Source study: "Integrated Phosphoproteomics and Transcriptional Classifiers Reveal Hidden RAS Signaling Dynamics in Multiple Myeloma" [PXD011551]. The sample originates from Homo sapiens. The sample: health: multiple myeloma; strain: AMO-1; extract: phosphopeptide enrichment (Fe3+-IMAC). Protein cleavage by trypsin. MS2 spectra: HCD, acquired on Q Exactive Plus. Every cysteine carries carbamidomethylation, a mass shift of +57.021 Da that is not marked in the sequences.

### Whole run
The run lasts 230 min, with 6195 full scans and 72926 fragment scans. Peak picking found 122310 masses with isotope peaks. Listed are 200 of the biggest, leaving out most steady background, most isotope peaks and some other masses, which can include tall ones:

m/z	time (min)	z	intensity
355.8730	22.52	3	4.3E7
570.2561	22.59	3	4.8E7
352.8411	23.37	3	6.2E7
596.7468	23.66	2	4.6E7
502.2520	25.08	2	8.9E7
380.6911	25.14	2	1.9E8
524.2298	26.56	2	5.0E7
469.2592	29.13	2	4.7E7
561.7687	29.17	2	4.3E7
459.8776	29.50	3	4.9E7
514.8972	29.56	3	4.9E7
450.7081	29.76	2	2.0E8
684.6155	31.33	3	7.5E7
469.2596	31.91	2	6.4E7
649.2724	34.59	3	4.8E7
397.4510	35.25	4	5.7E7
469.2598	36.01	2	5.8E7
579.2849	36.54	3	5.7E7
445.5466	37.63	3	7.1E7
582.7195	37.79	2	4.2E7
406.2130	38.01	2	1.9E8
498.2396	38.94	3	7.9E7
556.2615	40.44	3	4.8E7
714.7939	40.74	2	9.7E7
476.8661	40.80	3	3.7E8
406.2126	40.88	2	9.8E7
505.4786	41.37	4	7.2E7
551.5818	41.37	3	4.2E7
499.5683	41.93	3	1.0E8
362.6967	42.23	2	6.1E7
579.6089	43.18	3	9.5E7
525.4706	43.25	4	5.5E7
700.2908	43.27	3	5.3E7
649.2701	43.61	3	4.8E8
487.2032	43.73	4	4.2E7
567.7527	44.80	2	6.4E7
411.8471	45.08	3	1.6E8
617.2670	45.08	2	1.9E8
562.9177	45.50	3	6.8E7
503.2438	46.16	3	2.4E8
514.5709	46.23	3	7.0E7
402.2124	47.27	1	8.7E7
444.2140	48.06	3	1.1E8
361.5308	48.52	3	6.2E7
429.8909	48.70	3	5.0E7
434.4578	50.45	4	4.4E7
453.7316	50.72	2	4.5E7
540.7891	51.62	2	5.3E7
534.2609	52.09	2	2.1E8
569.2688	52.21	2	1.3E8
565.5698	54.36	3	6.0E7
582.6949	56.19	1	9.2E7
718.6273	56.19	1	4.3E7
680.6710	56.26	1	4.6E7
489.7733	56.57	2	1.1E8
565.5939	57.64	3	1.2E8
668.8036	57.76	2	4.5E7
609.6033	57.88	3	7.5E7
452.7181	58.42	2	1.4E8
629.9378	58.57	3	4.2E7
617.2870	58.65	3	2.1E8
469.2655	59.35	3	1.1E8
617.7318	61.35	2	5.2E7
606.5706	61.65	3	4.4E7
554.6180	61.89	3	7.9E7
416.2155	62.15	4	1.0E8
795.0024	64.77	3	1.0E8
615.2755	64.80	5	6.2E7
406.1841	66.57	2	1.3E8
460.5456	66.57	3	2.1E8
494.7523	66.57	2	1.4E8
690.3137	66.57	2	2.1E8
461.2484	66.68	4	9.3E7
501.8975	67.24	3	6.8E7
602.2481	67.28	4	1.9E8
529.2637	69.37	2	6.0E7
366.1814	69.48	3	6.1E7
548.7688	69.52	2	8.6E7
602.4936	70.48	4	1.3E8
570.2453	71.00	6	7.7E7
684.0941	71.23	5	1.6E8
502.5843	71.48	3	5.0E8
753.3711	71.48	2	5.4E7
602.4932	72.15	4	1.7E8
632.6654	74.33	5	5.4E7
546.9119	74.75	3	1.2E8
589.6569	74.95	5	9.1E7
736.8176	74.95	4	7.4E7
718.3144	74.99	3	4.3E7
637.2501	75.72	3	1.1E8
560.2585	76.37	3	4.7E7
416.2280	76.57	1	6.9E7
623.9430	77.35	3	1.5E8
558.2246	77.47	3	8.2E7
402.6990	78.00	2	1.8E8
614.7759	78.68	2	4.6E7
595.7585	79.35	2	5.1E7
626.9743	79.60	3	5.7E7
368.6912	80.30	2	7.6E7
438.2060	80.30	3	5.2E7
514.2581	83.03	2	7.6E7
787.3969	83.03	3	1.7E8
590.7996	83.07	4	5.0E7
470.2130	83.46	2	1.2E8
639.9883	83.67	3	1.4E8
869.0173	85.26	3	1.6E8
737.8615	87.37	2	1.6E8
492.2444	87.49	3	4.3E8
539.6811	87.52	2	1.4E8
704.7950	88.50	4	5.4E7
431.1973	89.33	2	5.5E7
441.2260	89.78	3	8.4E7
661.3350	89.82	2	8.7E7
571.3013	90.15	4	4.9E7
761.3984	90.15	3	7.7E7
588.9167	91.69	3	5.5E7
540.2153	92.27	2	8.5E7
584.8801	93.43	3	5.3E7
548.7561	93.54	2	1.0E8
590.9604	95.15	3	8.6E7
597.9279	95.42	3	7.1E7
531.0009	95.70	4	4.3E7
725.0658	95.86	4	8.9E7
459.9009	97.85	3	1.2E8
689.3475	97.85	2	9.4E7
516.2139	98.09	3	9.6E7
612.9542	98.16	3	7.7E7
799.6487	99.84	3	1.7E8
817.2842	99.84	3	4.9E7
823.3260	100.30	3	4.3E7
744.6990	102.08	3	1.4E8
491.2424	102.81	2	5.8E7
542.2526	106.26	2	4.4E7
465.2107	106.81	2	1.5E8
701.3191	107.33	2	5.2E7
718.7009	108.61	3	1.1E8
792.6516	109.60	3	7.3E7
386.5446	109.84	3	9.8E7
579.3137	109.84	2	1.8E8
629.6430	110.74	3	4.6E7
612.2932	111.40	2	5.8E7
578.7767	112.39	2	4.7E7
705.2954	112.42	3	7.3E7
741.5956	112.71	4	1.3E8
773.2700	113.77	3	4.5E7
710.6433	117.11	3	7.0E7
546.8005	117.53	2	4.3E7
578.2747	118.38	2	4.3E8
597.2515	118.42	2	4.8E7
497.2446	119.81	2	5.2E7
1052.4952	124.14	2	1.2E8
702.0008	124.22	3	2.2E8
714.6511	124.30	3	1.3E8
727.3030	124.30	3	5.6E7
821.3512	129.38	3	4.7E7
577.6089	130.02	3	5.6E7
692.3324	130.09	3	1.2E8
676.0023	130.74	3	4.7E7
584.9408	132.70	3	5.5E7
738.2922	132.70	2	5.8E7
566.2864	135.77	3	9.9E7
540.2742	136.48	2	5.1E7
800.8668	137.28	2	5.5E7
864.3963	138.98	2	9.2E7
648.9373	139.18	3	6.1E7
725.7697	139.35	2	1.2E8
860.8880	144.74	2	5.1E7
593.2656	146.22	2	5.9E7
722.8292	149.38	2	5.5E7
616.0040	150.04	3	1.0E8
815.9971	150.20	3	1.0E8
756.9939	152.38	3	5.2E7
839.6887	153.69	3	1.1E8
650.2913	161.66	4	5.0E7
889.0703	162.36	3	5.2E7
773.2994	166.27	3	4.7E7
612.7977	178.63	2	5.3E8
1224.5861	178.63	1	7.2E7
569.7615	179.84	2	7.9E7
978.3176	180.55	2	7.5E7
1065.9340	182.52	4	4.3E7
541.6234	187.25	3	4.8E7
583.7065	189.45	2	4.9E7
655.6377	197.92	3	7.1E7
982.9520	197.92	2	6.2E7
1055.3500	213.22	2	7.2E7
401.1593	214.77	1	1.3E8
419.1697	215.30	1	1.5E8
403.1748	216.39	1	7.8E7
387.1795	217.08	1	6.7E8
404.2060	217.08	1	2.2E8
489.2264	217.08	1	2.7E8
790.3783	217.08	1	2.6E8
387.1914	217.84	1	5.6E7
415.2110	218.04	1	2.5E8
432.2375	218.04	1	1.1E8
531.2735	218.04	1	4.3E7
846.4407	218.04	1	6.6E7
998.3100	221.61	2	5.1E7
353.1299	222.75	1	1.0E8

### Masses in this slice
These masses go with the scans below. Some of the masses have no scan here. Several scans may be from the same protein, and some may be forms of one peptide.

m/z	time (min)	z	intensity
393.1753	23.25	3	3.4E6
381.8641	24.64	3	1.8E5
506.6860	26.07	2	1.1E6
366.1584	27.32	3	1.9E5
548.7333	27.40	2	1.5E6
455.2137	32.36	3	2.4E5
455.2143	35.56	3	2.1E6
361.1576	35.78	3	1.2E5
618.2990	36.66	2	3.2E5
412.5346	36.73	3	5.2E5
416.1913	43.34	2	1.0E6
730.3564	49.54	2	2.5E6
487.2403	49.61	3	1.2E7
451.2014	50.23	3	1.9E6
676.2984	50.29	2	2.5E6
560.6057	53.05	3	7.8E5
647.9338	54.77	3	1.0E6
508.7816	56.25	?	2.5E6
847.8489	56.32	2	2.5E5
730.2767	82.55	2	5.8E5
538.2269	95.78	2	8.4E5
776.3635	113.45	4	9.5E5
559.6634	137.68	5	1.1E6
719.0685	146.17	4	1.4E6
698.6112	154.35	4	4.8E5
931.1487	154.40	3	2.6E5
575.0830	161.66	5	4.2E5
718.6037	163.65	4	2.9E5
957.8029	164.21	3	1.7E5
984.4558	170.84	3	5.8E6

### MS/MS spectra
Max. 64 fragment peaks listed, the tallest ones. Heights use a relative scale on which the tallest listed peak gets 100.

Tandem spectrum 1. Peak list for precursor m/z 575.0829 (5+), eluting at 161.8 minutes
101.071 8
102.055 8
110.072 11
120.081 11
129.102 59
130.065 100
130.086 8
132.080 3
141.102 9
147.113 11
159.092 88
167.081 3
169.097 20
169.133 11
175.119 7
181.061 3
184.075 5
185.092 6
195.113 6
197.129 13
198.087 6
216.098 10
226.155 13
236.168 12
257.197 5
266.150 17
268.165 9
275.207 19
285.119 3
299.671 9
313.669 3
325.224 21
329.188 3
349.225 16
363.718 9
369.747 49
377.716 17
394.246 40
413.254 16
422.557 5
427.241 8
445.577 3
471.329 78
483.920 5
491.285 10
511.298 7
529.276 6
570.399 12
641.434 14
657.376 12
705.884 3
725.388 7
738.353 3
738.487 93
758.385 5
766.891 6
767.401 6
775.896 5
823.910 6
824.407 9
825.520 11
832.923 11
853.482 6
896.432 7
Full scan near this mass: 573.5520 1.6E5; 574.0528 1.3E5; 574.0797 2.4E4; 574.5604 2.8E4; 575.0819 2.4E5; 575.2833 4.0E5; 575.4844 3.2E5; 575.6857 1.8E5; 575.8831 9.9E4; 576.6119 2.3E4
Assigned peaks: 147.113 is y1, 275.207 is y2, 471.329 is y4, 236.168 is y4++, 570.399 is y5, 641.434 is y6, 738.487 is y7, 369.747 is y7++, 825.520 is y8, 705.884 is y13++, 226.155 is b2, 394.246 is b4, 129.102 is y1-H2O, 130.086 is y1-NH3, 257.197 is y2-H2O, 329.188 is b7-H3PO4++, 377.716 is b8-H3PO4++, 491.285 is b10-H3PO4++, 141.102 is internal PA-CO, 167.081 is internal PS-H2O, 169.097 is internal PA, 169.133 is internal PV-CO, 185.092 is internal PS, 195.113 is internal PP, 197.129 is internal PV, 198.087 is internal QS-H2O, 216.098 is internal QS, 266.150 is internal PPA, 268.165 is internal PAV, 325.224 is internal PVK, 101.071 is immonium Q, 159.092 is immonium W
Peptide matches:
* KPPAPPS[Phospho]PVQSQS[Phospho]PSTNWSPAVPVKK | outside chance
* KPPAPPS[Phospho]PVQSQSPS[Phospho]TNWSPAVPVKK | outside chance
* KPPAPPS[Phospho]PVQSQSPST[Phospho]NWSPAVPVKK | outside chance
* KPPAPPS[Phospho]PVQS[Phospho]QSPSTNWSPAVPVKK | outside chance
These differ only in where the modification sits.
From: Serine/arginine repetitive matrix protein 1 (SRRM1, Q8IYB3)

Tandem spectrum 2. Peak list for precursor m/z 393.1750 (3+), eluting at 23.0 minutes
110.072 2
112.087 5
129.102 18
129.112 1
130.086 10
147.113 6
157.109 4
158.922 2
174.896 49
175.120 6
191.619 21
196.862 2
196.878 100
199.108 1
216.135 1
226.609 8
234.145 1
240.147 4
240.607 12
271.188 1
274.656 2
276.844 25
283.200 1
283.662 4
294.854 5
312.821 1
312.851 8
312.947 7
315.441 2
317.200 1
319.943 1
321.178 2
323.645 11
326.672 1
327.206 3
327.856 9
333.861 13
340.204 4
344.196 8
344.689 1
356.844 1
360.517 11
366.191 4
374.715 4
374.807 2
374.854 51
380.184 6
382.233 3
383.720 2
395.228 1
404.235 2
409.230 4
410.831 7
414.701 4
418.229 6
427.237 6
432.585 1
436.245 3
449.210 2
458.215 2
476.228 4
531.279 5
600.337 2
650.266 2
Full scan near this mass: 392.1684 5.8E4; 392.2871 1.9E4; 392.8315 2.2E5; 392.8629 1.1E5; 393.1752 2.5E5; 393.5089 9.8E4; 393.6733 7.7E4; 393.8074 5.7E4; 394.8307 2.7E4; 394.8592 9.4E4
Assigned peaks: 147.113 is y1, 234.145 is y2, 321.178 is y3, 157.109 is b2++, 240.607 is b3++, 129.102 is y1-H2O, 130.086 is y1-NH3, 216.135 is y2-H2O, 600.337 is y6-H3PO4, 382.233 is b3-H3PO4, 191.619 is b3-H3PO4++, 240.147 is b4-H3PO4++, 323.645 is b5-H3PO4++, 380.184 is b6-H3PO4++, 129.112 is a1, 360.517 is p-H3PO4+++, 112.087 is immonium R-NH3
Peptide matches:
* RRS[Phospho]PS[Phospho]LSSK | favoured
* RRS[Phospho]PSLSS[Phospho]K | outside chance
* RRS[Phospho]PSLS[Phospho]SK | outside chance
These differ only in where the modification sits.
From: Serine/arginine repetitive matrix protein 1 (SRRM1, Q8IYB3)

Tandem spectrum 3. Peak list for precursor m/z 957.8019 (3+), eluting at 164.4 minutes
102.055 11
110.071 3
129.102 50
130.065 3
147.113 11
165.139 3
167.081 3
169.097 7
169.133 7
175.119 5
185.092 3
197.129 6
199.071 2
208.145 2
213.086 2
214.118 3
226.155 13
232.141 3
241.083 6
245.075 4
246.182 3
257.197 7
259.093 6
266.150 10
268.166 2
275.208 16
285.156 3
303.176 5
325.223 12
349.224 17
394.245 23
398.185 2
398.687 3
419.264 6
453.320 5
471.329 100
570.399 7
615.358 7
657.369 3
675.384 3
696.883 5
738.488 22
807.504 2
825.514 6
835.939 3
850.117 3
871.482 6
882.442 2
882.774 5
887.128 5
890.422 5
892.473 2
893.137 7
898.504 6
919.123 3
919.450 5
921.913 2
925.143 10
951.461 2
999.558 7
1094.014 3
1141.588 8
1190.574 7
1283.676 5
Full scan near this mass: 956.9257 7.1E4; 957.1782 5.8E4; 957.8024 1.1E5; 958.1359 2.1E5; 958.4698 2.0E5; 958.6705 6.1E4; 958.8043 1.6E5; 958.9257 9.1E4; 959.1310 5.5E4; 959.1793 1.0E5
Assigned peaks: 147.113 is y1, 275.208 is y2, 471.329 is y4, 570.399 is y5, 738.488 is y7, 825.514 is y8, 226.155 is b2, 394.245 is b4, 675.384 is b7, 999.558 is b10, 129.102 is y1-H2O, 257.197 is y2-H2O, 453.320 is y4-H2O, 807.504 is y8-H2O, 696.883 is y13-H3PO4++, 208.145 is b2-H2O, 657.369 is b7-H2O, 1283.676 is b13-H3PO4, 925.143 is p-H3PO4+++, 167.081 is internal PS-H2O, 169.097 is internal PA, 169.133 is internal PV-CO, 185.092 is internal PS, 197.129 is internal PV, 266.150 is internal PPA, 268.166 is internal PAV, 325.223 is internal PVK
Peptide matches:
* KPPAPPSPVQSQS[Phospho]PS[Phospho]TNWSPAVPVKK | uncertain
* KPPAPPSPVQSQS[Phospho]PST[Phospho]NWSPAVPVKK | outside chance
* KPPAPPSPVQSQS[Phospho]PSTNWS[Phospho]PAVPVKK | outside chance
* KPPAPPSPVQS[Phospho]QSPS[Phospho]TNWSPAVPVKK | outside chance
These differ only in where the modification sits.
From: Serine/arginine repetitive matrix protein 1 (SRRM1, Q8IYB3), if the peptide is right

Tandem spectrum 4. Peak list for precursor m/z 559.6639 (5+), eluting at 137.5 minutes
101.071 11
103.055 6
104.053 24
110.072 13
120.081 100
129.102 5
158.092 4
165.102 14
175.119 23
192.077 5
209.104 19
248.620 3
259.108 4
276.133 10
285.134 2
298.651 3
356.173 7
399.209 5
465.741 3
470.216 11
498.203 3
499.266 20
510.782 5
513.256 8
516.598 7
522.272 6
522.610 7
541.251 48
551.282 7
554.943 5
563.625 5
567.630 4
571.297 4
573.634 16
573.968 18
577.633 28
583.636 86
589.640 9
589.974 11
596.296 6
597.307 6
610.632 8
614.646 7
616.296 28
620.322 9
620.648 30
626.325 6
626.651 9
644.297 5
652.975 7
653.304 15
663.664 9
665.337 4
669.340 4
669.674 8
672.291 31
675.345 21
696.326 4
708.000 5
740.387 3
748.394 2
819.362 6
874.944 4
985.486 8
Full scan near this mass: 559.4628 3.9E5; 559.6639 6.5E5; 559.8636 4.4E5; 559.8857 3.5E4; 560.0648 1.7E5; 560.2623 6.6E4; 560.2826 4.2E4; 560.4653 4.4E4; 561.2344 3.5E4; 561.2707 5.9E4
Assigned peaks: 175.119 is y1, 399.209 is y3, 597.307 is y5, 985.486 is y9, 571.297 is y10++, 748.394 is y13++, 499.266 is y13+++, 616.296 is y16+++, 708.000 is y18+++, 209.104 is b2, 356.173 is b3, 470.216 is b4, 541.251 is b5, 672.291 is b6, 819.362 is b7, 158.092 is y1-NH3, 874.944 is y16-H3PO4++, 513.256 is a5, 644.297 is a6, 276.133 is internal FQ, 285.134 is internal HF, 101.071 is immonium Q, 104.053 is immonium M, 110.072 is immonium H, 120.081 is immonium F
Peptide matches:
* AHFNAMFQPSS[Phospho]PTRRPGFSPTSHR with an M+1 precursor | favoured
* AHFNAMFQPS[Phospho]SPTRRPGFSPTSHR with an M+1 precursor | outside chance
These differ only in where the modification sits.
From: General transcription factor 3C polypeptide 2 (GTF3C2, Q8WUA4)

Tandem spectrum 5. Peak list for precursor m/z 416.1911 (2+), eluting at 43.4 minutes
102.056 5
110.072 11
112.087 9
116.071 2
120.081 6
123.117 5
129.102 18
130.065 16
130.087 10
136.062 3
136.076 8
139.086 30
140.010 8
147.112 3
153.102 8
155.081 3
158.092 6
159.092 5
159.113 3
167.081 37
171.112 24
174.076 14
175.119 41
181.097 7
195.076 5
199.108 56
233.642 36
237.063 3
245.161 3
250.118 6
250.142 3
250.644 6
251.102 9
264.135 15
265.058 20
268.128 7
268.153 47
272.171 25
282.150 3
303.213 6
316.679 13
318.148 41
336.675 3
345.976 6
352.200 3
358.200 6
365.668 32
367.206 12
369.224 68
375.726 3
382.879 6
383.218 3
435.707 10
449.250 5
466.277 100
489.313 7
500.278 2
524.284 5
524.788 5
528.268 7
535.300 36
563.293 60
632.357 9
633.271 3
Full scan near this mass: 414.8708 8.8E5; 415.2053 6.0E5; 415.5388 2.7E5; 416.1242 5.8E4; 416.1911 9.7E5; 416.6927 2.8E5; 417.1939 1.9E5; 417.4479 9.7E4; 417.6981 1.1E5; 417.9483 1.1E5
Assigned peaks: 175.119 is y1, 272.171 is y2, 369.224 is y3, 466.277 is y4, 233.642 is y4++, 633.271 is y5, 365.668 is y6++, 199.108 is b2, 158.092 is y1-NH3, 352.200 is y3-NH3, 449.250 is y4-NH3, 535.300 is y5-H3PO4, 268.153 is y5-H3PO4++, 632.357 is y6-H3PO4, 316.679 is y6-H3PO4++, 181.097 is b2-H2O, 268.128 is b3-H3PO4, 171.112 is a2, 367.206 is p-H3PO4++, 237.063 is internal PS[Phospho]-CO, 265.058 is internal PS[Phospho], 112.087 is immonium R-NH3
Peptide matches:
* TPS[Phospho]PPPR | secure
From: Serine/arginine repetitive matrix protein 1 (SRRM1, Q8IYB3)

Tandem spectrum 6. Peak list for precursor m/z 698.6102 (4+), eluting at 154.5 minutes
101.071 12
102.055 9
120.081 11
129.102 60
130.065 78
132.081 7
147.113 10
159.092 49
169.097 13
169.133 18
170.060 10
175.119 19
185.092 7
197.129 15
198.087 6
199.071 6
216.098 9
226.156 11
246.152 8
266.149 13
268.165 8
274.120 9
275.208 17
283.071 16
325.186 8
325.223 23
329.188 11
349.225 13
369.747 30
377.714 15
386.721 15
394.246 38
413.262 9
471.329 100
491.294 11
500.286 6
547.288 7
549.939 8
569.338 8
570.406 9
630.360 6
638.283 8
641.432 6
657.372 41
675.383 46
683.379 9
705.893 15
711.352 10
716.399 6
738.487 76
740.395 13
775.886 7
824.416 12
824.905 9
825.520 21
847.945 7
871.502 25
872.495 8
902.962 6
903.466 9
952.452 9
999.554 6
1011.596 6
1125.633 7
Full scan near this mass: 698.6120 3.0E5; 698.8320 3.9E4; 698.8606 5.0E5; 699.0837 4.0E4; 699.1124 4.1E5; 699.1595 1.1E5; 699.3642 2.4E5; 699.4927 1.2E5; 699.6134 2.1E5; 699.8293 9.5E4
Assigned peaks: 147.113 is y1, 275.208 is y2, 471.329 is y4, 570.406 is y5, 641.432 is y6, 738.487 is y7, 369.747 is y7++, 825.520 is y8, 413.262 is y8++, 1011.596 is y9, 1125.633 is y10, 657.372 is y12++, 705.893 is y13++, 226.156 is b2, 394.246 is b4, 491.294 is b5, 246.152 is b5++, 675.383 is b7, 386.721 is b8++, 871.502 is b9, 999.554 is b10, 500.286 is b10++, 129.102 is y1-H2O, 740.395 is y14-H3PO4++, 847.945 is y16-H3PO4++, 952.452 is y17-NH3++, 329.188 is b7-H2O++, 377.714 is b8-H2O++, 169.097 is internal PA, 169.133 is internal PV-CO, 185.092 is internal PS, 197.129 is internal PV, 198.087 is internal QS-H2O, 216.098 is internal QS, 266.149 is internal PPA, 268.165 is internal PAV, 274.120 is internal WS, 325.186 is internal PVQ, 325.223 is internal PVK, 547.288 is internal PPAPPS, 101.071 is immonium Q, 159.092 is immonium W
Peptide matches:
* KPPAPPSPVQSQS[Phospho]PSTNWSPAVPVKK | probable
* KPPAPPSPVQSQSPS[Phospho]TNWSPAVPVKK | outside chance
These differ only in where the modification sits.
From: Serine/arginine repetitive matrix protein 1 (SRRM1, Q8IYB3)

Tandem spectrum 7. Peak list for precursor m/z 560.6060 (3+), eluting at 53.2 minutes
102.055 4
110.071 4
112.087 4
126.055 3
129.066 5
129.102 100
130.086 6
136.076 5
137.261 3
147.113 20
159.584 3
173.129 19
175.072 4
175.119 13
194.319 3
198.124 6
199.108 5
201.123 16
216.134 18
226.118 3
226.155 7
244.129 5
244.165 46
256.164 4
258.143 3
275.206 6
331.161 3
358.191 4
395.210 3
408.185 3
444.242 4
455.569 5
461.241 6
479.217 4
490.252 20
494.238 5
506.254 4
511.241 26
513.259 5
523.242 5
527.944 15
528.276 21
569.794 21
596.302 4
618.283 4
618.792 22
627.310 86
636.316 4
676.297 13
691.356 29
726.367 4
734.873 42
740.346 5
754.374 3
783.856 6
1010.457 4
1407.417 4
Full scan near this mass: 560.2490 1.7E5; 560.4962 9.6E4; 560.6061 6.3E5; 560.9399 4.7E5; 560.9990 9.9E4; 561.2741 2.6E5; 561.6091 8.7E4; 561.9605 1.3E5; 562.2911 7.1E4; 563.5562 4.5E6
Assigned peaks: 147.113 is y1, 244.165 is y2, 618.792 is y10++, 676.297 is y11++, 740.346 is y12++, 783.856 is y13++, 201.123 is b2, 444.242 is b4, 129.102 is y1-H2O, 130.086 is y1-NH3, 226.155 is y2-H2O, 528.276 is y5-H3PO4, 754.374 is y7-H3PO4, 513.259 is y9-H3PO4++, 569.794 is y10-H3PO4++, 627.310 is y11-H3PO4++, 691.356 is y12-H3PO4++, 734.873 is y13-H3PO4++, 173.129 is a2, 527.944 is p-H3PO4+++, 198.124 is internal SK-H2O, 216.134 is internal SK, 244.129 is internal KD, 331.161 is internal SKD, 102.055 is immonium E, 112.087 is immonium R-NH3
Peptide matches:
* LSKDLDRPESQS[Phospho]PK | probable
* LSKDLDRPES[Phospho]QSPK | outside chance
These differ only in where the modification sits.
From: General transcription factor 3C polypeptide 2 (GTF3C2, Q8WUA4)

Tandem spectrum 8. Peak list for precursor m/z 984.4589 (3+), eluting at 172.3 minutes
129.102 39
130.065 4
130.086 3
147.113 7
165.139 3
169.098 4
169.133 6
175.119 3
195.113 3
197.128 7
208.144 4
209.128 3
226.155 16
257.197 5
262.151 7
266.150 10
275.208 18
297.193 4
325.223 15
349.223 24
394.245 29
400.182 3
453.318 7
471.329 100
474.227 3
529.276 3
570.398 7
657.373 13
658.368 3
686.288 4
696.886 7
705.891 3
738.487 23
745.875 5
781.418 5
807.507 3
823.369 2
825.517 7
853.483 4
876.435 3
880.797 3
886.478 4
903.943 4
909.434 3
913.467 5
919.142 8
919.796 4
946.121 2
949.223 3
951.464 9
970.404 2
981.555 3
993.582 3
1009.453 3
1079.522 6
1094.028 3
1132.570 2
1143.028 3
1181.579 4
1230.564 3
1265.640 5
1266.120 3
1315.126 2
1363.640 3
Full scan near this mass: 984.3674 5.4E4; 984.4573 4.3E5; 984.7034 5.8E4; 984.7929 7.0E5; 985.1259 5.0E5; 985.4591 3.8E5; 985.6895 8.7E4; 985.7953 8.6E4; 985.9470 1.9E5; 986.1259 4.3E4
Assigned peaks: 147.113 is y1, 275.208 is y2, 471.329 is y4, 570.398 is y5, 738.487 is y7, 825.517 is y8, 745.875 is y13++, 226.155 is b2, 394.245 is b4, 951.464 is b9, 1079.522 is b10, 129.102 is y1-H2O, 130.086 is y1-NH3, 257.197 is y2-H2O, 453.318 is y4-H2O, 807.507 is y8-H2O, 993.582 is y9-H2O, 696.886 is y13-H3PO4++, 1230.564 is y22-H3PO4++, 208.144 is b2-H2O, 209.128 is b2-NH3, 657.373 is b7-H3PO4, 853.483 is b9-H3PO4, 981.555 is b10-H3PO4, 1363.640 is b13-H3PO4, 169.098 is internal PA, 169.133 is internal PV-CO, 195.113 is internal PP, 197.128 is internal PV, 266.150 is internal PPA, 325.223 is internal PVK, 686.288 is internal PPS[Phospho]PVQ
Peptide matches:
* KPPAPPS[Phospho]PVQSQS[Phospho]PS[Phospho]TNWSPAVPVKK | outside chance
* KPPAPPS[Phospho]PVQSQS[Phospho]PSTNWS[Phospho]PAVPVKK | outside chance
* KPPAPPS[Phospho]PVQSQS[Phospho]PST[Phospho]NWSPAVPVKK | outside chance
* KPPAPPS[Phospho]PVQS[Phospho]QSPS[Phospho]TNWSPAVPVKK | outside chance
These differ only in where the modification sits.
From: Serine/arginine repetitive matrix protein 1 (SRRM1, Q8IYB3), if the peptide is right

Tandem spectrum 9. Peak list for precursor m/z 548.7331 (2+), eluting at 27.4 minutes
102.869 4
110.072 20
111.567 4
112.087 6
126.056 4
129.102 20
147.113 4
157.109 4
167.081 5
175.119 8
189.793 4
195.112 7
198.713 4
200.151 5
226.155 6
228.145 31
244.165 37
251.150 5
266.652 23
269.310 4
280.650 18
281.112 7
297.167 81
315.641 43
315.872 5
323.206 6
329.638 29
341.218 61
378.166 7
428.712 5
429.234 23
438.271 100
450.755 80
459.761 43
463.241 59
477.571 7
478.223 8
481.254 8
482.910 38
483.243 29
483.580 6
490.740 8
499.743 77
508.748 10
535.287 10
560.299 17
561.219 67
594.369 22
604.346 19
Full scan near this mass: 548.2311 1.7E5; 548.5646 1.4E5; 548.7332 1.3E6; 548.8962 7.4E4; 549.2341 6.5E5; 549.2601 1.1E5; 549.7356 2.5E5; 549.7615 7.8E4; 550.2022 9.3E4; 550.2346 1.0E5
Assigned peaks: 147.113 is y1, 244.165 is y2, 341.218 is y3, 438.271 is y4, 228.145 is b2, 129.102 is y1-H2O, 226.155 is y2-H2O, 323.206 is y3-H2O, 604.346 is y6-H3PO4, 297.167 is b3-H3PO4, 561.219 is b5-H3PO4, 281.112 is b5-H3PO4++, 329.638 is b6-H3PO4++, 378.166 is b7-H3PO4++, 200.151 is a2, 499.743 is p-H3PO4++, 195.112 is internal PP, 112.087 is immonium R-NH3
Peptide matches:
* RAS[Phospho]PS[Phospho]PPPK | secure
From: Serine/arginine repetitive matrix protein 1 (SRRM1, Q8IYB3)

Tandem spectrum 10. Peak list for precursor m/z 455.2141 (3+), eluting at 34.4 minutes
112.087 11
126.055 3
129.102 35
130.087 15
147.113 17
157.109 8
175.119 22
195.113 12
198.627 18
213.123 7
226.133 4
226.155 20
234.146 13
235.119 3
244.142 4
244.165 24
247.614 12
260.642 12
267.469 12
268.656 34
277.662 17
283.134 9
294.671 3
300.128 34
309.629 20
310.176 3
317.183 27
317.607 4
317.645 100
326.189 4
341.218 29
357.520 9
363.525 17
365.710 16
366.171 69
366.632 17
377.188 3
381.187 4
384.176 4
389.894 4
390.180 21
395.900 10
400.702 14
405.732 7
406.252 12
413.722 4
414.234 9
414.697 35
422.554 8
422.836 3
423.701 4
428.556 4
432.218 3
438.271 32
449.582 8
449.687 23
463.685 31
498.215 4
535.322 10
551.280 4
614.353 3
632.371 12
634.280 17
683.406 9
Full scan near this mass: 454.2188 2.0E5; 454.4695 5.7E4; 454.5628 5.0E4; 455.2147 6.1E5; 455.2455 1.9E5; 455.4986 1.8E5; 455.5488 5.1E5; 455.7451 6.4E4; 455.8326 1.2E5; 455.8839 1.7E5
Assigned peaks: 147.113 is y1, 244.165 is y2, 341.218 is y3, 438.271 is y4, 535.322 is y5, 632.371 is y6, 157.109 is b2++, 247.614 is b3++, 283.134 is b4++, 366.632 is b5++, 463.685 is b7++, 129.102 is y1-H2O, 130.087 is y1-NH3, 226.155 is y2-H2O, 198.627 is b3-H3PO4++, 234.146 is b4-H3PO4++, 634.280 is b5-H3PO4, 317.645 is b5-H3PO4++, 366.171 is b6-H3PO4++, 414.697 is b7-H3PO4++, 422.554 is p-H3PO4+++, 195.113 is internal PP, 112.087 is immonium R-NH3
Peptide matches:
* RRT[Phospho]AS[Phospho]PPPPPK | secure
From: Serine/arginine repetitive matrix protein 1 (SRRM1, Q8IYB3)

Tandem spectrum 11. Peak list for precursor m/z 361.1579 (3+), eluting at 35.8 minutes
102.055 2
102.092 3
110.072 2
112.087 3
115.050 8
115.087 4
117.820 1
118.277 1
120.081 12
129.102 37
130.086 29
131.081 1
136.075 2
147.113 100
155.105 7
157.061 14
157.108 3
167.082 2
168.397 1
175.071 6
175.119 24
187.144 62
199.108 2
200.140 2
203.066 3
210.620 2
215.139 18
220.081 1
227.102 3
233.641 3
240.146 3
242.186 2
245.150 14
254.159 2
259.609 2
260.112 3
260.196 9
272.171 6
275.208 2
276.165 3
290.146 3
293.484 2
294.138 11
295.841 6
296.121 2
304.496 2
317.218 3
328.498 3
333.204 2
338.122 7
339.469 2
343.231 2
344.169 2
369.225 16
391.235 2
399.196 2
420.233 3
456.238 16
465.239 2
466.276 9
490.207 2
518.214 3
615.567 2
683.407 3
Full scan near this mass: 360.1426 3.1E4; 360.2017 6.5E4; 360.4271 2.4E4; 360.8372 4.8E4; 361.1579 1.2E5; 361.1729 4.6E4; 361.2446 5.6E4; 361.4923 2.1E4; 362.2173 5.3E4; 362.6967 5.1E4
Assigned peaks: 175.119 is y1, 272.171 is y2, 369.225 is y3, 466.276 is y4, 233.641 is y4++, 338.122 is b2, 157.108 is y1-H2O, 254.159 is y2-H2O, 240.146 is b2-H3PO4, 518.214 is b4-H3PO4, 259.609 is b4-H3PO4++, 328.498 is p-H3PO4+++, 112.087 is immonium R-NH3
Peptide matches:
* RT[Phospho]PT[Phospho]PPPR | probable
From: Serine/arginine repetitive matrix protein 1 (SRRM1, Q8IYB3)

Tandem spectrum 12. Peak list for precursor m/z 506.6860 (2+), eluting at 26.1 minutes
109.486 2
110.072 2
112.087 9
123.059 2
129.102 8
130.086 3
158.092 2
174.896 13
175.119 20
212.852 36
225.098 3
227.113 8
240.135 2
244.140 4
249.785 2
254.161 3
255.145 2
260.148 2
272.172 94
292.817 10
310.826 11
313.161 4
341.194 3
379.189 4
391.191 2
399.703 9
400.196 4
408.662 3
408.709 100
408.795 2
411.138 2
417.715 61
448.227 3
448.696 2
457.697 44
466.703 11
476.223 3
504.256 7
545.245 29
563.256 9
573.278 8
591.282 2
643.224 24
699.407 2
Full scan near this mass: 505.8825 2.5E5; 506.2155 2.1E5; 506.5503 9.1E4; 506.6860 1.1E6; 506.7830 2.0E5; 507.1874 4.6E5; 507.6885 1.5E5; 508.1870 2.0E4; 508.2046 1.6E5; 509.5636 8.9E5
Assigned peaks: 175.119 is y1, 272.172 is y2, 244.140 is b2, 411.138 is b3, 158.092 is y1-NH3, 254.161 is y2-H2O, 255.145 is y2-NH3, 341.194 is y3-H3PO4, 504.256 is y4-H3PO4, 227.113 is b2-NH3, 313.161 is b3-H3PO4, 476.223 is b4-H3PO4, 643.224 is b5-H3PO4, 457.697 is p-H3PO4++, 112.087 is immonium R-NH3
Peptide matches:
* SRS[Phospho]YS[Phospho]PR | probable
* S[Phospho]RSYS[Phospho]PR | outside chance
These differ only in where the modification sits.
From: Serine/arginine repetitive matrix protein 1 (SRRM1, Q8IYB3) (or a close relative)

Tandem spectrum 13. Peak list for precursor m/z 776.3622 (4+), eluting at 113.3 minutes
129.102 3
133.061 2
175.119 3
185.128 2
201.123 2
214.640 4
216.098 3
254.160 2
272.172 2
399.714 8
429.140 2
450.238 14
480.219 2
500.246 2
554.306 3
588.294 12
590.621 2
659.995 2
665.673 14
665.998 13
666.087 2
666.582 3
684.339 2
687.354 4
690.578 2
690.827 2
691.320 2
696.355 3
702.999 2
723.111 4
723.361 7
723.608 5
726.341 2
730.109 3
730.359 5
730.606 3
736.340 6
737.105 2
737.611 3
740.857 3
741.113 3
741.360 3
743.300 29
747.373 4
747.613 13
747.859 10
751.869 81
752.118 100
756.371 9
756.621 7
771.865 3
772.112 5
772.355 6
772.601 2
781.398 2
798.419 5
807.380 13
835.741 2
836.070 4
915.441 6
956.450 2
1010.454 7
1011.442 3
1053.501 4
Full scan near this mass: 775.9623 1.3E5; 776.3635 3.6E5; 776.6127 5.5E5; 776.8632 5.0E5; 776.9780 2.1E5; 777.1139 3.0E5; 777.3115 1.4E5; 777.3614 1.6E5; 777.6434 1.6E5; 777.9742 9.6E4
Assigned peaks: 175.119 is y1, 272.172 is y2, 214.640 is y3++, 798.419 is y7, 399.714 is y7++, 450.238 is y8++, 588.294 is y10++, 807.380 is y14++, 590.621 is y15+++, 665.673 is y17+++, 690.578 is y23++++, 500.246 is b4, 726.341 is b6, 254.160 is y2-H2O, 684.339 is y6-NH3, 781.398 is y7-NH3, 1010.454 is b9-H3PO4, 696.355 is b12-H3PO4++, 736.340 is b12-H2O++, 915.441 is b16-H3PO4++, 1053.501 is b18-H3PO4++, 201.123 is a2, 751.869 is p-H3PO4++++, 771.865 is p-H2O++++, 772.112 is p-NH3++++, 216.098 is internal SQ, 690.827 is y23++++ M+1, 752.118 is p-H3PO4++++ M+1
Peptide matches:
* DLDRPESQS[Phospho]PKRPPEDFETPSGERPR | favoured
* DLDRPES[Phospho]QSPKRPPEDFETPSGERPR | outside chance
These differ only in where the modification sits.
From: General transcription factor 3C polypeptide 2 (GTF3C2, Q8WUA4)

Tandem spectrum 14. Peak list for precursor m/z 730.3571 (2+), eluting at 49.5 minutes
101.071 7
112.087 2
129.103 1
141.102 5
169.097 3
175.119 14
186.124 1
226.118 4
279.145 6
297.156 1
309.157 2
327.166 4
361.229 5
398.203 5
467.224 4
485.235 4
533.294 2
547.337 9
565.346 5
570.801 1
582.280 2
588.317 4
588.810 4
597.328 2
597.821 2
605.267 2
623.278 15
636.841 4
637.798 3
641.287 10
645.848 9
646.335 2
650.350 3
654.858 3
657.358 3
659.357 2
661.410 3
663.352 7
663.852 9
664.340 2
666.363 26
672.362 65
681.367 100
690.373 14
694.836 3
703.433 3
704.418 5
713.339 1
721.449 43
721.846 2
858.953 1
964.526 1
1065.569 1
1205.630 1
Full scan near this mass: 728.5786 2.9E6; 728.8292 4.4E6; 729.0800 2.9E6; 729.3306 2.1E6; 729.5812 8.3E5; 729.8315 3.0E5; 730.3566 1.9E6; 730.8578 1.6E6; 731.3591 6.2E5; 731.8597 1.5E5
Assigned peaks: 175.119 is y1, 721.449 is y6, 361.229 is y6++, 582.280 is y10++, 694.836 is y12++, 169.097 is b2, 297.156 is b3, 398.203 is b4, 485.235 is b5, 704.418 is y6-NH3, 964.526 is y9-H3PO4, 1065.569 is y10-H3PO4, 533.294 is y10-H3PO4++, 597.328 is y11-H3PO4++, 637.798 is y11-NH3++, 645.848 is y12-H3PO4++, 279.145 is b3-H2O, 467.224 is b5-H2O, 641.287 is b7-H3PO4, 141.102 is a2, 681.367 is p-H3PO4++, 721.846 is p-NH3++, 226.118 is internal PQ, 309.157 is internal PQT-H2O, 327.166 is internal PQT, 547.337 is internal PPPVR, 101.071 is immonium Q, 112.087 is immonium R-NH3
Peptide matches:
* APQTSSS[Phospho]PPPVRR | probable
From: Serine/arginine repetitive matrix protein 1 (SRRM1, Q8IYB3)

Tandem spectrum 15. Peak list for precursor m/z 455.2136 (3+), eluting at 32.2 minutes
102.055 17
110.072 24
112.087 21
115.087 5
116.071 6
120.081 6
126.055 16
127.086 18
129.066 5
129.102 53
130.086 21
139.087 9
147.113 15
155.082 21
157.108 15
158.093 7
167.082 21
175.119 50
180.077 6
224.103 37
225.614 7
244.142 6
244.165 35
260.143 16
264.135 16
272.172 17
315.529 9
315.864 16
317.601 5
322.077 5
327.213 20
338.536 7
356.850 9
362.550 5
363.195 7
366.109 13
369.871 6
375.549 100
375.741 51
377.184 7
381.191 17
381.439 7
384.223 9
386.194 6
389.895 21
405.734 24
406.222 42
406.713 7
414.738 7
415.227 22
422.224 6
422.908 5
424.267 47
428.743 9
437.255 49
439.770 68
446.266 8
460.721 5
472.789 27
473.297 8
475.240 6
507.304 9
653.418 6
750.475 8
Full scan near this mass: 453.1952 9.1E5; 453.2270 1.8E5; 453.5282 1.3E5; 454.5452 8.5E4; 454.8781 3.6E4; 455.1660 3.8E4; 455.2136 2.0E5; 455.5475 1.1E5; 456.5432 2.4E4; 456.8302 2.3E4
Assigned peaks: 175.119 is y1, 653.418 is y5, 327.213 is y5++, 750.475 is y6, 375.741 is y6++, 424.267 is y7++, 472.789 is y8++, 315.529 is y8+++, 157.108 is y1-H2O, 158.093 is y1-NH3, 507.304 is y9-H3PO4++, 155.082 is b2-H3PO4, 322.077 is b3-H3PO4, 112.087 is immonium R-NH3
Peptide matches:
* T[Phospho]AS[Phospho]PPPPPKRR | secure
From: Serine/arginine repetitive matrix protein 1 (SRRM1, Q8IYB3)

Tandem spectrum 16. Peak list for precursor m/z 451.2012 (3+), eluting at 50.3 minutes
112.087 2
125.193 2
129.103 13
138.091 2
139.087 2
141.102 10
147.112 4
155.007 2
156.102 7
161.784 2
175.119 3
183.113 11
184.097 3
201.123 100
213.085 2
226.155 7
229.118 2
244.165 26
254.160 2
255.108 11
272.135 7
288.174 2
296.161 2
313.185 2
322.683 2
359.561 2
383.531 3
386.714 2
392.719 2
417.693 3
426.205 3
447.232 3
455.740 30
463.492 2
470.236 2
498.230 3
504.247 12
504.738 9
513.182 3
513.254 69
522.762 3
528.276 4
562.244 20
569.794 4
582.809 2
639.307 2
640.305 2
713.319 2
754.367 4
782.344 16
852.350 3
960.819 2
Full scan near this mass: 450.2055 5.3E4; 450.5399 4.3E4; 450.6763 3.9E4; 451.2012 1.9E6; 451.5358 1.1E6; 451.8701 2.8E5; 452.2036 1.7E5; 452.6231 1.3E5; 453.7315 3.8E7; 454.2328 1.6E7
Assigned peaks: 147.112 is y1, 244.165 is y2, 852.350 is y7, 562.244 is y9++, 229.118 is b2, 129.103 is y1-H2O, 226.155 is y2-H2O, 313.185 is y3-H3PO4, 528.276 is y5-H3PO4, 754.367 is y7-H3PO4, 455.740 is y8-H3PO4++, 513.254 is y9-H3PO4++, 569.794 is y10-H3PO4++, 201.123 is a2, 254.160 is internal RP, 272.135 is internal DR, 470.236 is internal RPES, 498.230 is internal DRPE, 112.087 is immonium R-NH3
Peptide matches:
* DLDRPESQS[Phospho]PK | probable
* DLDRPES[Phospho]QSPK | outside chance
These differ only in where the modification sits.
From: General transcription factor 3C polypeptide 2 (GTF3C2, Q8WUA4)

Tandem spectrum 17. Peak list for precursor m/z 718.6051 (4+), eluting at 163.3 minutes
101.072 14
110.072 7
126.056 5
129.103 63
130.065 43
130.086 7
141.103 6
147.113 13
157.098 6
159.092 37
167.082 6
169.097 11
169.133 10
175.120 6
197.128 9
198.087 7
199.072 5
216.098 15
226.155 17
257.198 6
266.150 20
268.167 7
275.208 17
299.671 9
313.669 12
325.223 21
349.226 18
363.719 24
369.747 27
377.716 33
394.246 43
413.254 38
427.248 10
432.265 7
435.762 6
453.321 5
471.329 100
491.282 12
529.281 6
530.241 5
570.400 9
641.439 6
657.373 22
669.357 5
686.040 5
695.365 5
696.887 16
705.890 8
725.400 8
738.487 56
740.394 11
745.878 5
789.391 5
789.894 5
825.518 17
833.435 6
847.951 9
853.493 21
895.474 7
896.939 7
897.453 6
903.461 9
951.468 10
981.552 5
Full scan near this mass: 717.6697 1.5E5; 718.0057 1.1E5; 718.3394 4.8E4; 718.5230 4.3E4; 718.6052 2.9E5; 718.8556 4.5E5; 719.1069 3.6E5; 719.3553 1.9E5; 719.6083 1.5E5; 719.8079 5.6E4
Against scan 6, this peptide measures about 79.98 Da heavier. The peaks in common include scan 6's y1, y2, y4, y5, y6, y7, y7++ and y8. Moved by the same mass, divided by the ion's charge: that scan's b9 to 951.468, y13++ to 745.878.
Assigned peaks: 147.113 is y1, 275.208 is y2, 471.329 is y4, 570.400 is y5, 641.439 is y6, 738.487 is y7, 369.747 is y7++, 825.518 is y8, 745.878 is y13++, 789.391 is y14++, 896.939 is y16++, 226.155 is b2, 394.246 is b4, 951.468 is b9, 129.103 is y1-H2O, 130.086 is y1-NH3, 257.198 is y2-H2O, 453.321 is y4-H2O, 696.887 is y13-H3PO4++, 740.394 is y14-H3PO4++, 847.951 is y16-H3PO4++, 657.373 is b7-H3PO4, 377.716 is b8-H3PO4++, 853.493 is b9-H3PO4, 427.248 is b9-H3PO4++, 981.552 is b10-H3PO4, 491.282 is b10-H3PO4++, 141.103 is internal PA-CO, 169.097 is internal PA, 169.133 is internal PV-CO, 197.128 is internal PV, 198.087 is internal QS-H2O, 216.098 is internal QS, 266.150 is internal PPA, 268.167 is internal PAV, 325.223 is internal PVK, 101.072 is immonium Q, 159.092 is immonium W, 789.894 is y14++ M+1
Peptide matches:
* KPPAPPS[Phospho]PVQSQSPS[Phospho]TNWSPAVPVKK | uncertain
* KPPAPPS[Phospho]PVQSQSPST[Phospho]NWSPAVPVKK | outside chance
These differ only in where the modification sits.
From: Serine/arginine repetitive matrix protein 1 (SRRM1, Q8IYB3)

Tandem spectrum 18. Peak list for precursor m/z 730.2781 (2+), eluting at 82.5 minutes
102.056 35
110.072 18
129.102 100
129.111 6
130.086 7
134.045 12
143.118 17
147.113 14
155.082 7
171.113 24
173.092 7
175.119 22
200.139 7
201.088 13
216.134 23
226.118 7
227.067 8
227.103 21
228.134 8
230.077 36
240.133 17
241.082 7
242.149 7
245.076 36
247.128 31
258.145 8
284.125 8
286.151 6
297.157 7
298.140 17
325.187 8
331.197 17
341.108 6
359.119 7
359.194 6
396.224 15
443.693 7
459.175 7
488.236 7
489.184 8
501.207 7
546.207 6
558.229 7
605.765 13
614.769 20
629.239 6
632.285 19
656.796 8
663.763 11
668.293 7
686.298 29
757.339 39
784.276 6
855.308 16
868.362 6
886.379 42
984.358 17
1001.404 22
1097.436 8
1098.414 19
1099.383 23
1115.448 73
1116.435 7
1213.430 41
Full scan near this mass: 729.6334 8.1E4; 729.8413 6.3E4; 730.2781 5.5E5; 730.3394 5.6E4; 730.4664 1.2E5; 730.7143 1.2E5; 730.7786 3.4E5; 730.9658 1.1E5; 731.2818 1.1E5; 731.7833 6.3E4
Assigned peaks: 134.045 is y1, 247.128 is y2, 258.145 is b2, 359.194 is b3, 488.236 is b4, 784.276 is b6, 855.308 is b7, 984.358 is b8, 1099.383 is b9, 1213.430 is b10, 663.763 is b11++, 459.175 is y4-NH3, 240.133 is b2-H2O, 686.298 is b6-H3PO4, 757.339 is b7-H3PO4, 886.379 is b8-H3PO4, 443.693 is b8-H3PO4++, 1001.404 is b9-H3PO4, 501.207 is b9-H3PO4++, 1115.448 is b10-H3PO4, 558.229 is b10-H3PO4++, 614.769 is b11-H3PO4++, 331.197 is a3, 173.092 is internal EA-CO, 200.139 is internal NL-CO, 201.088 is internal EA, 227.067 is internal ED-H2O, 228.134 is internal NL, 230.077 is internal DN, 245.076 is internal ED, 341.108 is internal EDN-H2O, 359.119 is internal EDN, 102.056 is immonium E
Peptide matches:
* KETES[Phospho]EAEDNLD | secure
From: Serine/arginine repetitive matrix protein 1 (SRRM1, Q8IYB3)

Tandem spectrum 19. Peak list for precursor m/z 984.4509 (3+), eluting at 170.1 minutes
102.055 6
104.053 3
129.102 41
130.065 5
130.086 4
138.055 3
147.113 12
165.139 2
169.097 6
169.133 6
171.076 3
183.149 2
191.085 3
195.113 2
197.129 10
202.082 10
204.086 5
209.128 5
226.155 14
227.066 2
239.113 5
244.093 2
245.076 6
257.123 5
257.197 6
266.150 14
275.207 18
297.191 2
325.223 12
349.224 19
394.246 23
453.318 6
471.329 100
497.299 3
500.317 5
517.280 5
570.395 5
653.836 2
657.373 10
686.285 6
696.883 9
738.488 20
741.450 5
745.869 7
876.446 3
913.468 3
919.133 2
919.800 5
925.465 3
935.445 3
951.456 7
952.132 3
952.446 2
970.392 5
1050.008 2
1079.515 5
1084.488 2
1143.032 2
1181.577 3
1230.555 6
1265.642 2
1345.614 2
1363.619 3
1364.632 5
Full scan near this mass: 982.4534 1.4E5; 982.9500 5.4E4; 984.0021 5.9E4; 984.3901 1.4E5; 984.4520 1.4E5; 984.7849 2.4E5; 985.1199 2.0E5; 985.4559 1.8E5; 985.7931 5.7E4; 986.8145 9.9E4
Compared with scan 6, the neutral mass is about 159.92 Da heavier. The peaks in common include that scan's b2, b4, y1, y2, y4, y5 and y7.
Assigned peaks: 147.113 is y1, 275.207 is y2, 471.329 is y4, 570.395 is y5, 738.488 is y7, 653.836 is y11++, 745.869 is y13++, 1363.619 is y24++, 226.155 is b2, 394.246 is b4, 951.456 is b9, 1079.515 is b10, 129.102 is y1-H2O, 130.086 is y1-NH3, 257.197 is y2-H2O, 453.318 is y4-H2O, 497.299 is y9-H3PO4++, 696.883 is y13-H3PO4++, 1050.008 is y19-H3PO4++, 1230.555 is y22-H3PO4++, 209.128 is b2-NH3, 657.373 is b7-H3PO4, 169.097 is internal PA, 169.133 is internal PV-CO, 195.113 is internal PP, 197.129 is internal PV, 266.150 is internal PPA, 325.223 is internal PVK
Peptide matches:
* KPPAPPS[Phospho]PVQSQS[Phospho]PSTNWS[Phospho]PAVPVKK | favoured
* KPPAPPS[Phospho]PVQS[Phospho]QSPSTNWS[Phospho]PAVPVKK | outside chance
These differ only in where the modification sits.
From: Serine/arginine repetitive matrix protein 1 (SRRM1, Q8IYB3)

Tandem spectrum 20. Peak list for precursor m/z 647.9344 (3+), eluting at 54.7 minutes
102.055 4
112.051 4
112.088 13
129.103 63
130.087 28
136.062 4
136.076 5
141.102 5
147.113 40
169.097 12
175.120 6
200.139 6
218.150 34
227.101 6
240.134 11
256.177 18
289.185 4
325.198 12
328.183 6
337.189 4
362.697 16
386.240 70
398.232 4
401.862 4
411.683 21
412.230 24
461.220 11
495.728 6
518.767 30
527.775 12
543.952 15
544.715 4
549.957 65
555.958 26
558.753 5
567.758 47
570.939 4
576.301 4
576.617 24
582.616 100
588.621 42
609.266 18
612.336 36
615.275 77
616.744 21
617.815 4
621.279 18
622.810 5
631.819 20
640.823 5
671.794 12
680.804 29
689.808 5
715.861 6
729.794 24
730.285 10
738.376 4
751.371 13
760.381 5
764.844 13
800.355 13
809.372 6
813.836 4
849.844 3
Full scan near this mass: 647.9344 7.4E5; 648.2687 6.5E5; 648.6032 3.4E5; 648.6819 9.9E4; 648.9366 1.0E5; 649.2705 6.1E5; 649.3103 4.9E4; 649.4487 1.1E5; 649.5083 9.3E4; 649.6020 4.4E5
Assigned peaks: 147.113 is y1, 218.150 is y2, 289.185 is y3, 386.240 is y4, 612.336 is y6, 256.177 is b2, 129.103 is y1-H2O, 130.087 is y1-NH3, 200.139 is y2-H2O, 738.376 is y8-H2O, 325.198 is b3-H3PO4, 412.230 is b4-H3PO4, 328.183 is b6-H3PO4++, 411.683 is b7-H3PO4++, 461.220 is b8-H3PO4++, 544.715 is b9-H3PO4++, 616.744 is b11-H3PO4++, 729.794 is b13-H3PO4++, 813.836 is b15-H3PO4++, 615.275 is p-H3PO4+++, 240.134 is internal PAA, 102.055 is immonium E, 112.088 is immonium R-NH3
Peptide matches:
* RVS[Phospho]SSRS[Phospho]VS[Phospho]GSPEPAAK | outside chance
* RVS[Phospho]SSRS[Phospho]VSGS[Phospho]PEPAAK | outside chance
* RVSS[Phospho]SRS[Phospho]VS[Phospho]GSPEPAAK | outside chance
* RVSS[Phospho]SRS[Phospho]VSGS[Phospho]PEPAAK | outside chance
These differ only in where the modification sits.
From: Serine/arginine repetitive matrix protein 1 (SRRM1, Q8IYB3), if the peptide is right

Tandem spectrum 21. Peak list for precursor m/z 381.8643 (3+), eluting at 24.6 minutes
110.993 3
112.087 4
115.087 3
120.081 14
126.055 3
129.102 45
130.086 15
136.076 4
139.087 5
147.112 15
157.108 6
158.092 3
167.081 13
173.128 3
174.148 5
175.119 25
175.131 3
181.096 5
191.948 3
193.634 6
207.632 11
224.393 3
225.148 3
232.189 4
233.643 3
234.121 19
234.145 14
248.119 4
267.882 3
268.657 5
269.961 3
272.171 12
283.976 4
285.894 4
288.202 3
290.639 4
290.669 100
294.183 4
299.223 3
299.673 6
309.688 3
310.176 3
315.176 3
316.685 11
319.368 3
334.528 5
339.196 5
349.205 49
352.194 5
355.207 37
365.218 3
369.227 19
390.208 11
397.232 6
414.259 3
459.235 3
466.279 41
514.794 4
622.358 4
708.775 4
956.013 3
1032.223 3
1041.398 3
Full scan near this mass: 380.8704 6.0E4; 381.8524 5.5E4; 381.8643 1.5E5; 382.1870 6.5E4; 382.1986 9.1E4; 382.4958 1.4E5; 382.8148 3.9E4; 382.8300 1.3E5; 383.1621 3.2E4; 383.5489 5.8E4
Relative to scan 5, this peptide measures about 312.20 Da heavier. The peaks in common include scan 5's y1, y2, y3, y4 and y4++.
Assigned peaks: 175.119 is y1, 272.171 is y2, 369.227 is y3, 466.279 is y4, 233.643 is y4++, 157.108 is b2++, 414.259 is b3, 207.632 is b3++, 158.092 is y1-NH3, 352.194 is y3-NH3, 316.685 is y6-H3PO4++, 397.232 is b3-NH3, 290.669 is b5-H3PO4++, 339.196 is b6-H3PO4++, 349.205 is p-H3PO4+++, 355.207 is internal RTP, 112.087 is immonium R-NH3
Peptide matches:
* RRTPS[Phospho]PPPR | secure
From: Serine/arginine repetitive matrix protein 1 (SRRM1, Q8IYB3)

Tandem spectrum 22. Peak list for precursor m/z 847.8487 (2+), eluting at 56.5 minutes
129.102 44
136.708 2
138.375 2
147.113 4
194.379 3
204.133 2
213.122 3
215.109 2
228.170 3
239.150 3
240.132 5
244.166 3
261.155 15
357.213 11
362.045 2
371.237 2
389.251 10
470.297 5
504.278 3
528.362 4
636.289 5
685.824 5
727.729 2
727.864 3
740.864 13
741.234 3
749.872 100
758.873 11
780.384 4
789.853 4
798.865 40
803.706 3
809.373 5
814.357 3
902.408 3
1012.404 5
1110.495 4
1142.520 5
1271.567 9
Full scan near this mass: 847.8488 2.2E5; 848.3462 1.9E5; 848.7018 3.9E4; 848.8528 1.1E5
Assigned peaks: 147.113 is y1, 204.133 is y2, 261.155 is y3, 389.251 is y4, 504.278 is y5, 228.170 is b2, 357.213 is b3, 470.297 is b4, 129.102 is y1-H2O, 371.237 is y4-H2O, 798.865 is p-H3PO4++
Peptide matches:
* KVELS[Phospho]ES[Phospho]EEDKGGK | secure
From: Serine/arginine repetitive matrix protein 1 (SRRM1, Q8IYB3)

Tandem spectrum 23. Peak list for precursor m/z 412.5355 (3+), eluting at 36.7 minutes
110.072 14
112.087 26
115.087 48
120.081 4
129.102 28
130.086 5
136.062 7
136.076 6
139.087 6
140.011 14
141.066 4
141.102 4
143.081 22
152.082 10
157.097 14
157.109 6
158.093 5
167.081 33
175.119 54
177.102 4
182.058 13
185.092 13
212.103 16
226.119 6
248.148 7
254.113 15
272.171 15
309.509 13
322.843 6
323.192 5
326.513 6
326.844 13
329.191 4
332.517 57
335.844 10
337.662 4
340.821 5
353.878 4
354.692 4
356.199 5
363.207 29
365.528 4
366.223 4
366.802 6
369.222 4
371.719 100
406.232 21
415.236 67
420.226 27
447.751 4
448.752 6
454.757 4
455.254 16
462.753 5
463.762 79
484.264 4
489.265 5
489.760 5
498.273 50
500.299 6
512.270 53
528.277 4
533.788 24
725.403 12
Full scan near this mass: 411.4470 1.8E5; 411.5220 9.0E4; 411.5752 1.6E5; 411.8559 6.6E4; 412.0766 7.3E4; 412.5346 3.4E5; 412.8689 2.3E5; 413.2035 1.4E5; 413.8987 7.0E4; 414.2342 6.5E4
Assigned peaks: 175.119 is y1, 323.192 is y5++, 371.719 is y6++, 415.236 is y7++, 463.762 is y8++, 309.509 is y8+++, 143.081 is b2, 157.109 is y1-H2O, 158.093 is y1-NH3, 500.299 is y4-NH3, 725.403 is y6-NH3, 363.207 is y6-NH3++, 406.232 is y7-H2O++, 454.757 is y8-H2O++, 498.273 is y9-H3PO4++, 533.788 is y10-H3PO4++, 212.103 is b3-H3PO4, 115.087 is a2, 157.097 is internal PS-CO, 167.081 is internal PS-H2O, 185.092 is internal PS, 226.119 is internal PQ, 112.087 is immonium R-NH3
Peptide matches:
* AAS[Phospho]PSPQSVRR | secure
From: Serine/arginine repetitive matrix protein 1 (SRRM1, Q8IYB3)

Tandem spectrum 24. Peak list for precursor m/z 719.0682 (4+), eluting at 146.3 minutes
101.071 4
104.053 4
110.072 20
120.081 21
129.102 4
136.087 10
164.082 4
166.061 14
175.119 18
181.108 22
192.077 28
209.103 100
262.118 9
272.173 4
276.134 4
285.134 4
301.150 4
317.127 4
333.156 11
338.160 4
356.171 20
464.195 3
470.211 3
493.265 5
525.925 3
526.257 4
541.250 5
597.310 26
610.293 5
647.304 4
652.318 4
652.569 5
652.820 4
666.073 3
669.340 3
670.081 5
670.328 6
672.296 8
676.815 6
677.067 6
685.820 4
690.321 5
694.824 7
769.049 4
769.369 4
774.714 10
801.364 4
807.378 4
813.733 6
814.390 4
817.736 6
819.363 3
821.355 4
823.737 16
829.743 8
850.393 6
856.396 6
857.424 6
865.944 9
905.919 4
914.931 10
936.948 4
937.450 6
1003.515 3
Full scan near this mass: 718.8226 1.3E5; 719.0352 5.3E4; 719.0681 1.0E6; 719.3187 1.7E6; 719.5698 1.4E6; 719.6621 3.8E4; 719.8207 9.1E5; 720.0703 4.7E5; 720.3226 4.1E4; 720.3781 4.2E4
Assigned peaks: 175.119 is y1, 597.310 is y5, 525.925 is y13+++, 209.103 is b2, 356.171 is b3, 470.211 is b4, 541.250 is b5, 672.296 is b6, 819.363 is b7, 914.931 is y16-H3PO4++, 338.160 is b3-H2O, 801.364 is b7-H2O, 181.108 is a2, 262.118 is internal FN, 276.134 is internal FQ, 285.134 is internal HF, 317.127 is internal NAM, 333.156 is internal FNA, 464.195 is internal FNAM, 101.071 is immonium Q, 104.053 is immonium M, 110.072 is immonium H, 120.081 is immonium F, 526.257 is y13+++ M+1
Peptide matches:
* AHFNAMFQPSS[Phospho]PTRRPGFS[Phospho]PTSHR | uncertain
* AHFNAMFQPS[Phospho]SPTRRPGFS[Phospho]PTSHR | outside chance
* AHFNAMFQPS[Phospho]S[Phospho]PTRRPGFSPTSHR | outside chance
* AHFNAMFQPSSPT[Phospho]RRPGFS[Phospho]PTSHR | outside chance
These differ only in where the modification sits.
From: General transcription factor 3C polypeptide 2 (GTF3C2, Q8WUA4)

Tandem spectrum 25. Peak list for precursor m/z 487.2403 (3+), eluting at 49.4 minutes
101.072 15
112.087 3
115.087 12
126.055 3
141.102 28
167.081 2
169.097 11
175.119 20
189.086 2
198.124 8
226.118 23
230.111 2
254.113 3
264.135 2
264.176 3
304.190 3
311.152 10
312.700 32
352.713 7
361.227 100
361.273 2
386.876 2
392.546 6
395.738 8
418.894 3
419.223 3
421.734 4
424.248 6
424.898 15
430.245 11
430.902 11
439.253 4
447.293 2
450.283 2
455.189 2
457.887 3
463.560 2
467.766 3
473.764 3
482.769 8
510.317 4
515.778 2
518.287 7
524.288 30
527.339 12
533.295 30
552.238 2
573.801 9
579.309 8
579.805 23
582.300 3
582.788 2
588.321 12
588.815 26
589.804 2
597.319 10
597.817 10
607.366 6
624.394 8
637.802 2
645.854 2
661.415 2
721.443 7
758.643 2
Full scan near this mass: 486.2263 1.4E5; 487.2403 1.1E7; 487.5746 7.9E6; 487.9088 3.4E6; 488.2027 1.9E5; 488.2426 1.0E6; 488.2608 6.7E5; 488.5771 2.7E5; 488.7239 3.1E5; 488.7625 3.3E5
The same neutral mass as scan 14, at another charge and at about the same time. Recurring here: scan 14's b2, y1, y6 and y6++.
Assigned peaks: 175.119 is y1, 527.339 is y4, 264.176 is y4++, 624.394 is y5, 312.700 is y5++, 721.443 is y6, 361.227 is y6++, 463.560 is y12+++, 169.097 is b2, 510.317 is y4-NH3, 607.366 is y5-NH3, 304.190 is y5-NH3++, 352.713 is y6-NH3++, 395.738 is y7-H3PO4++, 439.253 is y8-H3PO4++, 482.769 is y9-H3PO4++, 533.295 is y10-H3PO4++, 597.319 is y11-H3PO4++, 637.802 is y11-NH3++, 645.854 is y12-H3PO4++, 141.102 is a2, 189.086 is internal TS, 198.124 is internal PQ-CO, 226.118 is internal PQ, 230.111 is internal QT, 450.283 is internal PPVR, 101.072 is immonium Q, 112.087 is immonium R-NH3, 597.817 is y11-H3PO4++ M+1
Peptide matches:
* APQTSSS[Phospho]PPPVRR | probable
From: Serine/arginine repetitive matrix protein 1 (SRRM1, Q8IYB3)

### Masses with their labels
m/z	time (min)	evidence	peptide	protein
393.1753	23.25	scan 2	RRS[Phospho]PS[Phospho]LSSK (site uncertain)	SRRM1
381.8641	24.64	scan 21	RRTPS[Phospho]PPPR	SRRM1
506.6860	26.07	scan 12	SRS[Phospho]YS[Phospho]PR (site uncertain)	SRRM1 (or a close relative)
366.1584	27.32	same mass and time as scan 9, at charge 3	RAS[Phospho]PS[Phospho]PPPK	SRRM1
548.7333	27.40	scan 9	RAS[Phospho]PS[Phospho]PPPK	SRRM1
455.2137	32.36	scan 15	T[Phospho]AS[Phospho]PPPPPKRR	SRRM1
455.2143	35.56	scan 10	RRT[Phospho]AS[Phospho]PPPPPK	SRRM1
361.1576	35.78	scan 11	RT[Phospho]PT[Phospho]PPPR	SRRM1
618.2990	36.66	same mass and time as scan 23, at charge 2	AAS[Phospho]PSPQSVRR	SRRM1
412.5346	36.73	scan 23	AAS[Phospho]PSPQSVRR	SRRM1
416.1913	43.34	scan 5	TPS[Phospho]PPPR	SRRM1
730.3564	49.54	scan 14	APQTSSS[Phospho]PPPVRR	SRRM1
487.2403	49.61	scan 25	APQTSSS[Phospho]PPPVRR	SRRM1
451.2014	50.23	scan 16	DLDRPESQS[Phospho]PK (site uncertain)	GTF3C2
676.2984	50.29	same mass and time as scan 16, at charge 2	DLDRPESQS[Phospho]PK (site uncertain)	GTF3C2
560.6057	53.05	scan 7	LSKDLDRPESQS[Phospho]PK (site uncertain)	GTF3C2
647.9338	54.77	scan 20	RVS[Phospho]SSRS[Phospho]VS[Phospho]GSPEPAAK (only a guess)	SRRM1, if the peptide is right
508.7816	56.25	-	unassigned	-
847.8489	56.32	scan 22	KVELS[Phospho]ES[Phospho]EEDKGGK	SRRM1
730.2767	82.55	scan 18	KETES[Phospho]EAEDNLD	SRRM1
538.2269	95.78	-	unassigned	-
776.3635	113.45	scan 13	DLDRPESQS[Phospho]PKRPPEDFETPSGERPR (site uncertain)	GTF3C2
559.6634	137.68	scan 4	AHFNAMFQPSS[Phospho]PTRRPGFSPTSHR with an M+1 precursor (site uncertain)	GTF3C2
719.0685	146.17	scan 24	AHFNAMFQPSS[Phospho]PTRRPGFS[Phospho]PTSHR (site uncertain)	GTF3C2
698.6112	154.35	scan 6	KPPAPPSPVQSQS[Phospho]PSTNWSPAVPVKK (site uncertain)	SRRM1
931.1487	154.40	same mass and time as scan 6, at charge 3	KPPAPPSPVQSQS[Phospho]PSTNWSPAVPVKK (site uncertain)	SRRM1
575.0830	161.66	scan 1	KPPAPPS[Phospho]PVQSQS[Phospho]PSTNWSPAVPVKK (site uncertain)	SRRM1
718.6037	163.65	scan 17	KPPAPPS[Phospho]PVQSQSPS[Phospho]TNWSPAVPVKK (site uncertain)	SRRM1
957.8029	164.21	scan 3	KPPAPPSPVQSQS[Phospho]PS[Phospho]TNWSPAVPVKK (only a guess)	SRRM1, if the peptide is right
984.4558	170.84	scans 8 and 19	KPPAPPS[Phospho]PVQSQS[Phospho]PSTNWS[Phospho]PAVPVKK (site uncertain)	SRRM1

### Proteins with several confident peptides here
- Scans 1, 2, 5, 6, 9, 10, 11, 12, 14, 15, 17, 18, 19, 21, 22, 23 and 25: 13 peptides of Serine/arginine repetitive matrix protein 1 (SRRM1, Q8IYB3). These scans cover residues 306-312, 459-472, 571-587, 612-632, 651-659, 690-702, 736-746, 763-788 and 870-881 of its 904 residues. 1 of the peptides could also come from a close relative. Scans 3, 8 and 20 may belong here too.
- Scans 4, 7, 13, 16 and 24: 4 peptides of General transcription factor 3C polypeptide 2 (GTF3C2, Q8WUA4). These scans cover residues 156-184 and 883-906 of its 911 residues.